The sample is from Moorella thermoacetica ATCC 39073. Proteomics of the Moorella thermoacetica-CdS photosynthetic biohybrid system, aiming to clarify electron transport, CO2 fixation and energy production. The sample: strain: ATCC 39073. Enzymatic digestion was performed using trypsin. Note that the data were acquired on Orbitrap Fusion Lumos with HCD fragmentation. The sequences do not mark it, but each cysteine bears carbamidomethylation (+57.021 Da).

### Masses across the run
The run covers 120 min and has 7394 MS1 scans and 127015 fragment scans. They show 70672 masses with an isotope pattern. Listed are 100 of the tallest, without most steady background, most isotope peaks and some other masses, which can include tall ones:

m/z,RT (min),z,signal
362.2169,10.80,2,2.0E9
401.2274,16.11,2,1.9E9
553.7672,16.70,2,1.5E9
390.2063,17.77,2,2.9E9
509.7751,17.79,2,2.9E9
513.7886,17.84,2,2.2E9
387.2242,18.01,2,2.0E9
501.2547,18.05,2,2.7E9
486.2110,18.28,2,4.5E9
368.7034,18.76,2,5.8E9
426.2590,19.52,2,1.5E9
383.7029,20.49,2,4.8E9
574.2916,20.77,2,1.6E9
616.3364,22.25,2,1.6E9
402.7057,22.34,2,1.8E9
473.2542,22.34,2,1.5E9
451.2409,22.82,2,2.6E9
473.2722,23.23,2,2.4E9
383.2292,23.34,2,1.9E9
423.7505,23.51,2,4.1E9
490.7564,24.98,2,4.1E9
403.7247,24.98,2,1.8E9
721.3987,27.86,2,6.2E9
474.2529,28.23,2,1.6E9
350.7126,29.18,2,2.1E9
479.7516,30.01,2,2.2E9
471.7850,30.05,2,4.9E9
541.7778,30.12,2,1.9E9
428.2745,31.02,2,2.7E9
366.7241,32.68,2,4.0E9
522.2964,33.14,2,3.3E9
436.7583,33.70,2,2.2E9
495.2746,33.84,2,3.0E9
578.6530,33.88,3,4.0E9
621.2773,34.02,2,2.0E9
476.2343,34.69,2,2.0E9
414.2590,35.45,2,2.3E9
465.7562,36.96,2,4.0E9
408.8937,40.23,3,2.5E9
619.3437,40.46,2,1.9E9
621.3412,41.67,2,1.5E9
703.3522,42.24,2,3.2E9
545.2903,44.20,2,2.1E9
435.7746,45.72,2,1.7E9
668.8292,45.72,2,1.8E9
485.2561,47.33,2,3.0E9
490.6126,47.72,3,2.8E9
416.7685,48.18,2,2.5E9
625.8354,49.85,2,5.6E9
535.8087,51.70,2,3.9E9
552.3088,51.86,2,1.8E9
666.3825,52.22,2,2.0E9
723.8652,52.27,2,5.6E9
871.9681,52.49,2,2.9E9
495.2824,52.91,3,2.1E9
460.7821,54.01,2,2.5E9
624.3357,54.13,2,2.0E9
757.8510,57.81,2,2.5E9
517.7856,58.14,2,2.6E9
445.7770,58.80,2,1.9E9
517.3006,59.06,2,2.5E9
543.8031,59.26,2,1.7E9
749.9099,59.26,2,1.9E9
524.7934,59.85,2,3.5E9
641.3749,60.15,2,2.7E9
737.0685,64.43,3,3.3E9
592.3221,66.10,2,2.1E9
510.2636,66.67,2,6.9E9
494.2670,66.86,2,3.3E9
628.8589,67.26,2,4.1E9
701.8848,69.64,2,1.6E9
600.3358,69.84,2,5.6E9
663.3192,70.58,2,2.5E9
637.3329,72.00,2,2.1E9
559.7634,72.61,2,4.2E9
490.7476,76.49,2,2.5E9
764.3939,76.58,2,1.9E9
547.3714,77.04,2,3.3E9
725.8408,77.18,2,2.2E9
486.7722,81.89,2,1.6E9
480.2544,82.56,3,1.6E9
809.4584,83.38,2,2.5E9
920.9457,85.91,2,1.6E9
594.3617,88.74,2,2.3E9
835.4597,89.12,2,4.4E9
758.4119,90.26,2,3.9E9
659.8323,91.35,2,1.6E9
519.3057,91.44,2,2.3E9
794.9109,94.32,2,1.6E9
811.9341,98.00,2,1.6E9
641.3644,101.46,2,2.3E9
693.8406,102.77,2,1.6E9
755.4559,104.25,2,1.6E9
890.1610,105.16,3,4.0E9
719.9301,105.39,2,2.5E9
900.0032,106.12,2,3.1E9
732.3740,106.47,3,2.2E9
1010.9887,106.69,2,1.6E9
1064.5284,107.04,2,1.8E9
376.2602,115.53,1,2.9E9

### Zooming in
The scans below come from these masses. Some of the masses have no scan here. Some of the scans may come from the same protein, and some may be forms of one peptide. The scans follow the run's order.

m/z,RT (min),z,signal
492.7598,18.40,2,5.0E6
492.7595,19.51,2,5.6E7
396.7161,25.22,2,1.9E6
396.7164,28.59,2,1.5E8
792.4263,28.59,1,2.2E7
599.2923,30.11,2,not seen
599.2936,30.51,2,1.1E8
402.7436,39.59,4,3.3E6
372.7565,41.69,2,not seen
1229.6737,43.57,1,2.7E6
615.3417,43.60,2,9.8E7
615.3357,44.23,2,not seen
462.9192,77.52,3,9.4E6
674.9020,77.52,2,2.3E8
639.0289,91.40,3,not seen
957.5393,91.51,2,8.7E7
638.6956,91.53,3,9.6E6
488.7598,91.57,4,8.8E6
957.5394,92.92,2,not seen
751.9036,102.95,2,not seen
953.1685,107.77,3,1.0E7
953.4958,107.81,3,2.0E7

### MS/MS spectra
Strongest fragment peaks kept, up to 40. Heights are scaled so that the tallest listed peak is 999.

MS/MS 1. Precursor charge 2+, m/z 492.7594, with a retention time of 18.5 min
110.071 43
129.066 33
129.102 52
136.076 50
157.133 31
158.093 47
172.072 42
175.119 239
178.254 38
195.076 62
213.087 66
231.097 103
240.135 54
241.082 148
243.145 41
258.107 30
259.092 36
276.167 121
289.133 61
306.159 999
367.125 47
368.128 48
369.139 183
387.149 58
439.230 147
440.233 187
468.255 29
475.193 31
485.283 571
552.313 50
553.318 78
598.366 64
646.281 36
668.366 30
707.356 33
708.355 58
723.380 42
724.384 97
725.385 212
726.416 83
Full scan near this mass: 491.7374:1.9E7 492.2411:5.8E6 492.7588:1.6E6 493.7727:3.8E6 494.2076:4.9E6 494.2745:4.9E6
Interpreted peaks:
y1	175.119
y5	485.283
y5(2+)	243.145
y6	598.366
b2	259.092
b3	387.149
y1-NH3	158.093
y5-NH3	468.255
b2-H2O	241.082
b3-H2O	369.139
a2	231.097
internal PAA	240.135
Sequences that fit:
1. EEQIPAAAR [near certain, 99%]
Protein: Protein translocase subunit SecD (secD, Q2RHU6)

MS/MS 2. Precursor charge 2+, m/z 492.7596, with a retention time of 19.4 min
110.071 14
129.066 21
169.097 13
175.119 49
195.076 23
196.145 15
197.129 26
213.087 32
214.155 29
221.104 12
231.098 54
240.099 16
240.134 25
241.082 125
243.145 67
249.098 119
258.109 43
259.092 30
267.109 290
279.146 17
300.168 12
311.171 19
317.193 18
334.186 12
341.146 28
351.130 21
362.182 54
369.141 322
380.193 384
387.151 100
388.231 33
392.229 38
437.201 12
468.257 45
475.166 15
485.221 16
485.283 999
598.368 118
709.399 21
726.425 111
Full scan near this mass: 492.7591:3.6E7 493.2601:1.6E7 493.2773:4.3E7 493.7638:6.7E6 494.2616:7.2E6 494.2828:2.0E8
The same precursor as scan 1. Shared peaks include scan 1's b2, b3, y1, y5, y5(2+) and y6.
Interpreted peaks:
y1	175.119
y3	317.193
y4	388.231
y5	485.283
y5(2+)	243.145
y6	598.368
y7	726.425
b2	259.092
b3	387.151
y3-NH3	300.168
y5-NH3	468.257
y7-NH3	709.399
b2-H2O	241.082
b3-H2O	369.141
a2	231.098
internal PA	169.097
internal EQ-H2O	240.099
internal PAA	240.134
internal EQ	258.109
internal PAAA	311.171
Sequences that fit:
1. EEQIPAAAR [near certain, 99%]
Protein: Protein translocase subunit SecD (secD, Q2RHU6)

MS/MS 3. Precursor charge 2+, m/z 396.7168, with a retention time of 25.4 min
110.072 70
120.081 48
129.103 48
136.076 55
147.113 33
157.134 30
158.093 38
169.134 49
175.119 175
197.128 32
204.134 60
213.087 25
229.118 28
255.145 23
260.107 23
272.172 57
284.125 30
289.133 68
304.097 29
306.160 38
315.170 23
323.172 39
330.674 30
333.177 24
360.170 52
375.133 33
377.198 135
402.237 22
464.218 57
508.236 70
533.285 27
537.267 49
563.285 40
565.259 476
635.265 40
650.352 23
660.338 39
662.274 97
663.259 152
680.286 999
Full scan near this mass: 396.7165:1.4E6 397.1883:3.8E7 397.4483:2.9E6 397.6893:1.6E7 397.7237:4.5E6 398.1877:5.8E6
Interpreted peaks:
y1	147.113
y5	537.267
y6	650.352
y1-H2O	129.103
imm F	120.081
Sequences that fit:
1. AAIDAGFK [very likely, 90%]
Protein: Protein translocase subunit SecD (secD, Q2RHU6)

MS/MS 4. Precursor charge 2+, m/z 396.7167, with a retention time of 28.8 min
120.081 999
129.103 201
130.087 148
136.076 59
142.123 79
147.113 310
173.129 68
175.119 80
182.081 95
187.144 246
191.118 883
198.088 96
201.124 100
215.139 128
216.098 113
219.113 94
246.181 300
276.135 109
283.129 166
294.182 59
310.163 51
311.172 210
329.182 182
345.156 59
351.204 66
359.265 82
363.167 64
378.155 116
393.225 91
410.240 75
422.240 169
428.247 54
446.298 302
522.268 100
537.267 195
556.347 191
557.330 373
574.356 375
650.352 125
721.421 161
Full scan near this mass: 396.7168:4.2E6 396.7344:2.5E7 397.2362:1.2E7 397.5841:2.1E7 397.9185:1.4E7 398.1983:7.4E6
The same precursor as scan 3, but 3 min later. The peaks in common include that scan's y1, y5 and y6.
Interpreted peaks:
y1	147.113
y2	294.182
y3	351.204
y4	422.240
y5	537.267
y6	650.352
y1-H2O	129.103
y1-NH3	130.087
internal AGF	276.135
imm F	120.081
Sequences that fit:
1. AAIDAGFK [near certain, 99%]
Protein: Protein translocase subunit SecD (secD, Q2RHU6)
Probably co-isolated: AFQSIVK/2 at m/z 396.73, with b2 219.113, y2 246.181, y3 359.265, y4 446.298, y5 574.356, y6 721.421

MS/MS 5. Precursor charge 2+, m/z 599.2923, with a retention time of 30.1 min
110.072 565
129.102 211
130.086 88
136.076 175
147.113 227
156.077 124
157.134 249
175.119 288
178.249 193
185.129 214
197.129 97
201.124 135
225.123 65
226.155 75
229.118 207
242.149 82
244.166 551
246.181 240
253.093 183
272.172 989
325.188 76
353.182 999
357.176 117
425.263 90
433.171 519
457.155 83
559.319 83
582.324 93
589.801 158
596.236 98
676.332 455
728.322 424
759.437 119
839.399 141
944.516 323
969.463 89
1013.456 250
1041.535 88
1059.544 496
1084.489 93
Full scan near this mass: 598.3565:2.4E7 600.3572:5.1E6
Interpreted peaks:
y1	147.113
y2	244.166
y6	676.332
y9	1013.456
y10	1084.489
b2	185.129
b8	839.399
y1-H2O	129.102
y1-NH3	130.086
y2-H2O	226.155
a2	157.134
internal PYGD	433.171
imm Y	136.076
Sequences that fit:
1. LASSYPYGDPK [near certain, 99%]
Protein: Protein translocase subunit SecD (secD, Q2RHU6)
Probably co-isolated: HDGQSLAEIAR/2 at m/z 598.80, with y1 175.119, b2 253.093, y5 559.319, y7 759.437, y9 944.516, y10 1059.544

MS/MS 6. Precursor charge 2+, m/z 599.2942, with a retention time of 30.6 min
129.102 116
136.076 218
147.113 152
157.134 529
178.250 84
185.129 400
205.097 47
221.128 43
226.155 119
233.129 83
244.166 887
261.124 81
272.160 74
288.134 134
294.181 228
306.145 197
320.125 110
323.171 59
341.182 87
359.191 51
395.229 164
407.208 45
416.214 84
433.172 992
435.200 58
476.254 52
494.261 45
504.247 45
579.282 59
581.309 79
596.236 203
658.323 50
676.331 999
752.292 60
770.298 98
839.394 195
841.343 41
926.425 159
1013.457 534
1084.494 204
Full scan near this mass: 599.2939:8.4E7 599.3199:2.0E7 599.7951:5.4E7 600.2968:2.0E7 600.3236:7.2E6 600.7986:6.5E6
The same precursor as scan 5 and at about the same time. Recurring here: that scan's b2, b8, y1, y2, y6, y9 and y10.
Interpreted peaks:
y1	147.113
y2	244.166
y4	416.214
y5	579.282
y6	676.331
y8	926.425
y9	1013.457
y10	1084.494
b2	185.129
b3	272.160
b4	359.191
b8	839.394
y1-H2O	129.102
y2-H2O	226.155
y6-H2O	658.323
b4-H2O	341.182
b5-H2O	504.247
a2	157.134
internal YP-CO	233.129
internal YP	261.124
internal PYGD	433.172
imm Y	136.076
Sequences that fit:
1. LASSYPYGDPK [near certain, 99%]
Protein: Protein translocase subunit SecD (secD, Q2RHU6)

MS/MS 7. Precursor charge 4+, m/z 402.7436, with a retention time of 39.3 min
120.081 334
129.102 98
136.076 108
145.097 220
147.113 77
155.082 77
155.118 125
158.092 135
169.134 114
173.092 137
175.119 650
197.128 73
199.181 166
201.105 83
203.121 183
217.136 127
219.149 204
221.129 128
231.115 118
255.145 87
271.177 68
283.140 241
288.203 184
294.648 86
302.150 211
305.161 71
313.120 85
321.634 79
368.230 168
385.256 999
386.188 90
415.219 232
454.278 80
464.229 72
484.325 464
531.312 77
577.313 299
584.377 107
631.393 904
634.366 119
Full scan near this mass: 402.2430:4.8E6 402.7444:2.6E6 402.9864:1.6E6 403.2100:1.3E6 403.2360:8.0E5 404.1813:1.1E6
Interpreted peaks: none made
Sequences that fit: not identified

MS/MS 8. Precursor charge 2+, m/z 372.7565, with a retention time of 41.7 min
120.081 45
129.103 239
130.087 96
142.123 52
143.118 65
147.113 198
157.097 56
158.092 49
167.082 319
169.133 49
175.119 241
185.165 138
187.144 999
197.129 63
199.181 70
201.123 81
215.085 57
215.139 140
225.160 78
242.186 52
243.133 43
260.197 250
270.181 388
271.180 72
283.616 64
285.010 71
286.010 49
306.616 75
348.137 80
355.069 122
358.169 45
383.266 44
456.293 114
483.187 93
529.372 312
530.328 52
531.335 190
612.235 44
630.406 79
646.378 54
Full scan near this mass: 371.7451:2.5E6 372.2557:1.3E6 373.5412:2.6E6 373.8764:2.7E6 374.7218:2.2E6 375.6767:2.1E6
Interpreted peaks: none made
Sequences that fit: no peptide assigned

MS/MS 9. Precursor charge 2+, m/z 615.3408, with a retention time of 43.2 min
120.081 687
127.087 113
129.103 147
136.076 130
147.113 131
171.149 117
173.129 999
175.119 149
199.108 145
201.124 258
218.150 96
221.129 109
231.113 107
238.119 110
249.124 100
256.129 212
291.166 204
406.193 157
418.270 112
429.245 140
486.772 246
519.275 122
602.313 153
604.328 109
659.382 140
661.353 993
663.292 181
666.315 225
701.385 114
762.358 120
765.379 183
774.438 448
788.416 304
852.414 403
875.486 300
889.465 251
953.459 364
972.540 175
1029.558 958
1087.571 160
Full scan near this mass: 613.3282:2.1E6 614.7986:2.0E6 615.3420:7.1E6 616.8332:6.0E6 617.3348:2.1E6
Interpreted peaks:
y1	147.113
y2	218.150
y4	418.270
y6	604.328
y7	661.353
y8	774.438
y9	875.486
y10	972.540
y10(2+)	486.772
y11	1029.558
b2	201.124
y1-H2O	129.103
y9-H2O(2+)	429.245
a2	173.129
internal PT	199.108
internal GPT-H2O	238.119
internal GPT	256.129
Sequences that fit:
1. TVGPTLGADSLAK [near certain, 99%]
Protein: Protein translocase subunit SecD (secD, Q2RHU6)
Probably co-isolated: AGFTSVM[Oxidation]IDGSK/2 at m/z 614.80, with y3 291.166, y4 406.193, y5 519.275, y6 666.315, y7 765.379, y8 852.414, y9 953.459

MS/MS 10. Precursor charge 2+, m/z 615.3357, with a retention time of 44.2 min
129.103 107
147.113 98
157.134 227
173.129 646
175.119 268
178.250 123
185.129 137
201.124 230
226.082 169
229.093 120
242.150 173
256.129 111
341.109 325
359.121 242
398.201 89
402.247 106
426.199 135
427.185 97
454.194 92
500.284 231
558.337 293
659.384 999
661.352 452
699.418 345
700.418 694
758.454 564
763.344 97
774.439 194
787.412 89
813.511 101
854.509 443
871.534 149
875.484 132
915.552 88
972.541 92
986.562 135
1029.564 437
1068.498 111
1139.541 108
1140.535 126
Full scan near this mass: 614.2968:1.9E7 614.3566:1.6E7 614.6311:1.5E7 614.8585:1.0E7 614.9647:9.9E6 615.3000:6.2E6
Same precursor as scan 9. The peaks in common include that scan's b2, y1, y7, y8, y9, y10 and y11.
Interpreted peaks:
y1	147.113
y7	661.352
y8	774.439
y9	875.484
y10	972.541
y11	1029.564
b2	201.124
y1-H2O	129.103
a2	173.129
internal LGA	242.150
internal GPT	256.129
Sequences that fit:
1. TVGPTLGADSLAK [very likely, 90%]
Protein: Protein translocase subunit SecD (secD, Q2RHU6)
Probably co-isolated: ENDLVTGVVQR/2 at m/z 615.33, with y1 175.119, b3 359.121, y3 402.247, y5 558.337, y6 659.384, y7 758.454, y8 871.534, y9 986.562

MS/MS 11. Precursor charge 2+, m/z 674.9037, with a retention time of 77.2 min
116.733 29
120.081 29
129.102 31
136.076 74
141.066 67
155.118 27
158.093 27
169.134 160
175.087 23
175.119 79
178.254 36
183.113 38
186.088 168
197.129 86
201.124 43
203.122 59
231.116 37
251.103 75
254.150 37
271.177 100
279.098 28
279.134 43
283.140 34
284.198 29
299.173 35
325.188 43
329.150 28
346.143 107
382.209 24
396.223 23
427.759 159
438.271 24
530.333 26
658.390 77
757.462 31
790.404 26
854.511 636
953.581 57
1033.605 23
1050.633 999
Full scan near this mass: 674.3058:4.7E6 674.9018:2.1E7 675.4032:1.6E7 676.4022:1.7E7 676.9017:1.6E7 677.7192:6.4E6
Interpreted peaks:
y1	175.119
y4	530.333
y5	658.390
y6	757.462
y7	854.511
y7(2+)	427.759
y8	953.581
y9	1050.633
b3	186.088
b4	299.173
b5	396.223
y9-NH3	1033.605
a3	158.093
a4	271.177
internal PV-CO	169.134
internal PV	197.129
internal PVQ	325.188
internal PVQI	438.271
Sequences that fit:
1. GGALPVPVQIIER [near certain, 99%]
Protein: Protein translocase subunit SecD (secD, Q2RHU6)

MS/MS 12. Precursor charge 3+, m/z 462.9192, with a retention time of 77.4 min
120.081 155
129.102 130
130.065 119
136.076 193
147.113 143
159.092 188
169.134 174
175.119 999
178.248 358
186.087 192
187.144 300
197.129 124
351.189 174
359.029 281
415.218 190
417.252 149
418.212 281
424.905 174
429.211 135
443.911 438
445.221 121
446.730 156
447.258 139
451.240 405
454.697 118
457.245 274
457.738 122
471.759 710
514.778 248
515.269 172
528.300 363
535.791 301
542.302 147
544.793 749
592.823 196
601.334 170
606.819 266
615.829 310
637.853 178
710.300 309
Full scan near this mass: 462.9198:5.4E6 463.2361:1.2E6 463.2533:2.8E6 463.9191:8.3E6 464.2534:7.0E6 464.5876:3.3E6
Interpreted peaks:
y1	175.119
y7(2+)	446.730
y9(2+)	544.793
y10(2+)	601.334
y11(3+)	424.905
y12(3+)	443.911
b3	186.087
y9-H2O(2+)	535.791
y10-NH3(2+)	592.823
prec-NH3(3+)	457.245
Sequences that fit:
1. GGALPVPVQIIER plus a calcium ion in place of two protons (+37.947 Da), site not determined [long shot, 35%]
2. other [likely, 65%]
Protein: Protein translocase subunit SecD (secD, Q2RHU6), if the peptide is right

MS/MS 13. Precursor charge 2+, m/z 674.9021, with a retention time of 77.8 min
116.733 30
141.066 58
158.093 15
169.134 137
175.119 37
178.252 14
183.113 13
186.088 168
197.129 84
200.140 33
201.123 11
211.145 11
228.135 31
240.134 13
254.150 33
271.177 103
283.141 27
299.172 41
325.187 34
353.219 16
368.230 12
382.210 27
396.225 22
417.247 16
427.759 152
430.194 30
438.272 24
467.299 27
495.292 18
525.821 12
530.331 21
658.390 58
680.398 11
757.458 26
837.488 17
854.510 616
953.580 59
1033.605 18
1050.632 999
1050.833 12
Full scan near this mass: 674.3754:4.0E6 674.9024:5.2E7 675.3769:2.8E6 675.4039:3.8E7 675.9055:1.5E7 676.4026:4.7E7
The same precursor as scan 11. The peaks in common include that scan's y1, y4, y5, y6, y7, y7(2+), y8 and y9.
Interpreted peaks:
y1	175.119
y3	417.247
y4	530.331
y5	658.390
y6	757.458
y7	854.510
y7(2+)	427.759
y8	953.580
y9	1050.632
y9(2+)	525.821
b3	186.088
b4	299.172
b5	396.225
b6	495.292
y7-NH3	837.488
y9-NH3	1033.605
a3	158.093
a4	271.177
a5	368.230
a6	467.299
internal PV-CO	169.134
internal PV	197.129
internal VQ-CO	200.140
internal LP	211.145
internal VQ	228.135
internal PVQ	325.187
internal PVQI	438.272
internal PVQIIE	680.398
Sequences that fit:
1. GGALPVPVQIIER [near certain, 99%]
Protein: Protein translocase subunit SecD (secD, Q2RHU6)

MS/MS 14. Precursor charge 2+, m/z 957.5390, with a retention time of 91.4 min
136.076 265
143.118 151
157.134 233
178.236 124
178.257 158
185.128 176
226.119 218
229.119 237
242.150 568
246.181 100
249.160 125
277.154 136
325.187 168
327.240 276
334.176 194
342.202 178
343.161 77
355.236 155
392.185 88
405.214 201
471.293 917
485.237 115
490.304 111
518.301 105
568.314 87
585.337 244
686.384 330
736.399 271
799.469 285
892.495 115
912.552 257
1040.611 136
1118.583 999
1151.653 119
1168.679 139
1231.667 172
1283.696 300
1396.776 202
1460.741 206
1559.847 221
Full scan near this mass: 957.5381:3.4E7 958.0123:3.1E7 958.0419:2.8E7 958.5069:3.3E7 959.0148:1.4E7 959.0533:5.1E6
Interpreted peaks:
y2	246.181
y4	471.293
y5	585.337
y6	686.384
y7	799.469
y8	912.552
y9	1040.611
y10	1168.679
y11	1283.696
y12	1396.776
y13	1559.847
b2	185.128
b3	242.150
b4	355.236
b5	518.301
y5-NH3	568.314
y10-NH3	1151.653
a2	157.134
a4	327.240
a5	490.304
internal PQ	226.119
internal IY-CO	249.160
internal IY	277.154
internal PQV	325.187
internal GIY	334.176
internal LDQQ	485.237
imm Y	136.076
Sequences that fit:
1. AIGIYLDQQLLTNPQVK [near certain, 99%]
Protein: Protein translocase subunit SecD (secD, Q2RHU6)
Probably co-isolated: VELINDLPEGVPISTYR/2 at m/z 958.01, with b2 229.119, b3 342.202, y6 736.399, y8 892.495, y10 1118.583, y11 1231.667, y13 1460.741

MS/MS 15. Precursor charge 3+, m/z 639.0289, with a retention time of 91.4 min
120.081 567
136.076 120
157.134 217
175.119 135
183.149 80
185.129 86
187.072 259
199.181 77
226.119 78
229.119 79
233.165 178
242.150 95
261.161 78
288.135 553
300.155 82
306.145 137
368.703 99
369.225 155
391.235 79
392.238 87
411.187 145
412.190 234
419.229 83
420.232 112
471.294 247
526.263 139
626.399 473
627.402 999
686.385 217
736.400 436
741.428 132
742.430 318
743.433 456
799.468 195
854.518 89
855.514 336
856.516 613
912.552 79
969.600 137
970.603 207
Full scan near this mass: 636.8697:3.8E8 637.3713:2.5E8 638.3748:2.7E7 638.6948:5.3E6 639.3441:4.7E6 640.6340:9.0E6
Interpreted peaks:
y4	471.294
y6	686.385
y7	799.468
y8	912.552
b2	185.129
b3	242.150
y7-H2O(2+)	391.235
a2	157.134
imm Y	136.076
Sequences that fit:
1. AIGIYLDQQLLTNPQVK as its M+1 isotope [very likely, 90%]
Protein: Protein translocase subunit SecD (secD, Q2RHU6)

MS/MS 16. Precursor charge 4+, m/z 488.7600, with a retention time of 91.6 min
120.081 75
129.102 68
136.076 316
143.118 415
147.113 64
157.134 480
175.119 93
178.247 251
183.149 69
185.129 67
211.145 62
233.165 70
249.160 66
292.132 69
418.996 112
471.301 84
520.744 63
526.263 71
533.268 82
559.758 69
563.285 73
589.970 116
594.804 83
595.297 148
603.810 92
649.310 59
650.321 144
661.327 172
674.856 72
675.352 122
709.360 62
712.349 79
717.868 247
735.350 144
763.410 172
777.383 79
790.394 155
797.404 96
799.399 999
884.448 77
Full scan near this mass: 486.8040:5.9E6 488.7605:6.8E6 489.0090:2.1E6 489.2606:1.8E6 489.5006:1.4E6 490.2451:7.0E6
Interpreted peaks:
y1	147.113
y11(2+)	661.327
y12(2+)	717.868
y13(2+)	799.399
y15(2+)	884.448
b2	185.129
y1-H2O	129.102
y12-NH3(2+)	709.360
y13-H2O(2+)	790.394
a2	157.134
imm Y	136.076
Sequences that fit:
1. AIGIYLDQQLLTNPQVK with a calcium ion in place of two protons (+37.947 Da); the site is not settled [toss-up, 40%]
2. other [toss-up, 60%]
Protein: Protein translocase subunit SecD (secD, Q2RHU6), if the peptide is right

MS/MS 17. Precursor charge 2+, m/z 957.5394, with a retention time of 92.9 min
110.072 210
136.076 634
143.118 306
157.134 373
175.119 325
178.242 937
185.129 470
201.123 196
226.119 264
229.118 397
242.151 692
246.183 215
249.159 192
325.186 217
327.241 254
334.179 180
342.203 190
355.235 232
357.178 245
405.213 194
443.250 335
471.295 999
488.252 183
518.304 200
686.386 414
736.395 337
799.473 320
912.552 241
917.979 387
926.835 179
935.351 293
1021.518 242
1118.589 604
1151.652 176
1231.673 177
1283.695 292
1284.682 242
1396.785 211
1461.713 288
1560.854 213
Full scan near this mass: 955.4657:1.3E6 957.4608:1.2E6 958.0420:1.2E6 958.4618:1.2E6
The same precursor as scan 14, but 2 min later. Shared peaks include that scan's b5, y2, y4, y6, y7, y8, y11 and y12.
Interpreted peaks:
y2	246.183
y4	471.295
y6	686.386
y7	799.473
y8	912.552
y11	1283.695
y12	1396.785
b2	185.129
b3	242.151
b4	355.235
b5	518.304
y10-NH3	1151.652
a2	157.134
a4	327.241
internal LD-CO	201.123
internal PQ	226.119
internal LD	229.118
internal PQV	325.186
internal GIY	334.179
internal LDQ	357.178
imm Y	136.076
Sequences that fit:
1. AIGIYLDQQLLTNPQVK [near certain, 99%]
Protein: Protein translocase subunit SecD (secD, Q2RHU6)

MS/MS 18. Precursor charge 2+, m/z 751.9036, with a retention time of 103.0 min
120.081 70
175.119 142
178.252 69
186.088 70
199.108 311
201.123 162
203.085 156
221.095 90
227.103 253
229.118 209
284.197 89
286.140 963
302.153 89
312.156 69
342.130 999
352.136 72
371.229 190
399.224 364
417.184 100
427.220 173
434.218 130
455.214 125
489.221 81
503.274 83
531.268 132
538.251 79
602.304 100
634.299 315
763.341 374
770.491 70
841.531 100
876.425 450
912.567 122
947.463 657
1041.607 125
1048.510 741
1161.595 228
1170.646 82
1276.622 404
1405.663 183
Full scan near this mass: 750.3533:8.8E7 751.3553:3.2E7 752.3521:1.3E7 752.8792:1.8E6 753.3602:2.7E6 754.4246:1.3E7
Interpreted peaks:
y1	175.119
y7	770.491
y8	841.531
y9	912.567
y10	1041.607
y11	1170.646
b2	186.088
imm F	120.081
Sequences that fit:
1. ANFEEAANLAALLR [very likely, 90%]
Protein: Protein translocase subunit SecD (secD, Q2RHU6)

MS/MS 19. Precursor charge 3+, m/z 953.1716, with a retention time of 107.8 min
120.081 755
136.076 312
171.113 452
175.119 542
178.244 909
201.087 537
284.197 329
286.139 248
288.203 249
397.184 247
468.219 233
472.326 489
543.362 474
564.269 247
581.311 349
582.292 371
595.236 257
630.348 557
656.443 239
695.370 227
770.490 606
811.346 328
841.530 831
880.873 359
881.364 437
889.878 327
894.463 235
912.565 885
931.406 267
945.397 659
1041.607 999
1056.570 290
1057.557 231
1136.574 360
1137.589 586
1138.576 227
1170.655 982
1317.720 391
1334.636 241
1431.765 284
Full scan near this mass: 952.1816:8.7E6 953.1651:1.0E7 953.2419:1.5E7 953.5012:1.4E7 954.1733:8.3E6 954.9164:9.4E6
Relative to scan 18, the neutral mass is about 1354.70 Da heavier. The peaks in common include scan 18's y1, y7, y8, y9, y10 and y11.
Interpreted peaks:
y1	175.119
y2	288.203
y4	472.326
y5	543.362
y6	656.443
y7	770.490
y8	841.530
y9	912.565
y10	1041.607
y11	1170.655
y12	1317.720
y13	1431.765
b2	201.087
b6	582.292
b9	894.463
internal PNGQ	397.184
internal PNGQA	468.219
imm F	120.081
Sequences that fit:
1. EAIPNGQAIISGGFANFEEAANLAALLR [near certain, 99%]
Protein: Protein translocase subunit SecD (secD, Q2RHU6)

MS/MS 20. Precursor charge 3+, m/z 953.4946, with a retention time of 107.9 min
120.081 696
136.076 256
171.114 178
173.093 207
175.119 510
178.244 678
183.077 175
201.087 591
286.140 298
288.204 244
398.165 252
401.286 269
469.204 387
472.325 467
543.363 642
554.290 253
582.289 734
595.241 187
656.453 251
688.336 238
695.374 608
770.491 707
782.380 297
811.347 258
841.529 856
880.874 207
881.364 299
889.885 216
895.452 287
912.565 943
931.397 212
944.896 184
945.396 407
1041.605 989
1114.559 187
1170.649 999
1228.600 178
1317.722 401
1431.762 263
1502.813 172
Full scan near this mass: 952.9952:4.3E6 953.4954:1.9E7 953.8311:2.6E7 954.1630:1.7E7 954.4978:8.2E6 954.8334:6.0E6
Against scan 19, the neutral mass is about 0.97 Da heavier. Shared peaks include scan 19's y6, y7, y8, y9, y10, y11, y12 and y13. Shifted by that mass: that scan's b9 to 895.452.
Interpreted peaks:
y1	175.119
y2	288.204
y3	401.286
y4	472.325
y5	543.363
y6	656.453
y7	770.491
y8	841.529
y9	912.565
y10	1041.605
y11	1170.649
y12	1317.722
y13	1431.762
y14	1502.813
b2	201.087
b9	895.452
b2-H2O	183.077
a2	173.093
internal PN[Deamidated]GQ	398.165
internal PN[Deamidated]GQA	469.204
internal PN[Deamidated]GQAI	582.289
imm F	120.081
Sequences that fit:
1. EAIPN[Deamidated]GQAIISGGFANFEEAANLAALLR [likely, 75%]
2. EAIPNGQ[Deamidated]AIISGGFANFEEAANLAALLR [long shot, 20%]
The peaks do not settle the modification site.
Protein: Protein translocase subunit SecD (secD, Q2RHU6)

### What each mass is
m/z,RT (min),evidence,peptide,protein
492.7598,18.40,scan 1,EEQIPAAAR,secD
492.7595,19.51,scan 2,EEQIPAAAR,secD
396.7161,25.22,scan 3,AAIDAGFK,secD
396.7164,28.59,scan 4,AAIDAGFK,secD
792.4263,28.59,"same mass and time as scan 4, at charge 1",AAIDAGFK,secD
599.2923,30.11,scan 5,LASSYPYGDPK,secD
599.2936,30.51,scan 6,LASSYPYGDPK,secD
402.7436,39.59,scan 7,unknown,-
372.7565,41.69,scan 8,unknown,-
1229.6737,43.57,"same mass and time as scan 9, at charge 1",TVGPTLGADSLAK,secD
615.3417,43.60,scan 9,TVGPTLGADSLAK,secD
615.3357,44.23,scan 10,TVGPTLGADSLAK,secD
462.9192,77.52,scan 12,GGALPVPVQIIER + a calcium ion in place of two protons (+37.947 Da) (site open) (only a guess),"secD, if the peptide is right"
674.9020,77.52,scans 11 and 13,GGALPVPVQIIER,secD
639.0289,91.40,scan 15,AIGIYLDQQLLTNPQVK as its M+1 isotope,secD
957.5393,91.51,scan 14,AIGIYLDQQLLTNPQVK,secD
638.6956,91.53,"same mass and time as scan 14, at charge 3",AIGIYLDQQLLTNPQVK,secD
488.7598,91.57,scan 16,AIGIYLDQQLLTNPQVK with a calcium ion in place of two protons (+37.947 Da); the site is not settled (only a guess),"secD, if the peptide is right"
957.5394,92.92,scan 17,AIGIYLDQQLLTNPQVK,secD
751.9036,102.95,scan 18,ANFEEAANLAALLR,secD
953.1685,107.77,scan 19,EAIPNGQAIISGGFANFEEAANLAALLR,secD
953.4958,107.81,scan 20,EAIPN[Deamidated]GQAIISGGFANFEEAANLAALLR (site uncertain),secD

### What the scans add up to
- Scans 1, 2, 3, 4, 5, 6, 9, 10, 11, 13, 14, 15, 17, 18, 19 and 20: 8 peptides of Protein translocase subunit SecD (secD, Q2RHU6). These scans cover residues 200-210, 212-269, 271-283, 370-377 and 450-458 of its 461 residues. Scans 12 and 16 may belong here too.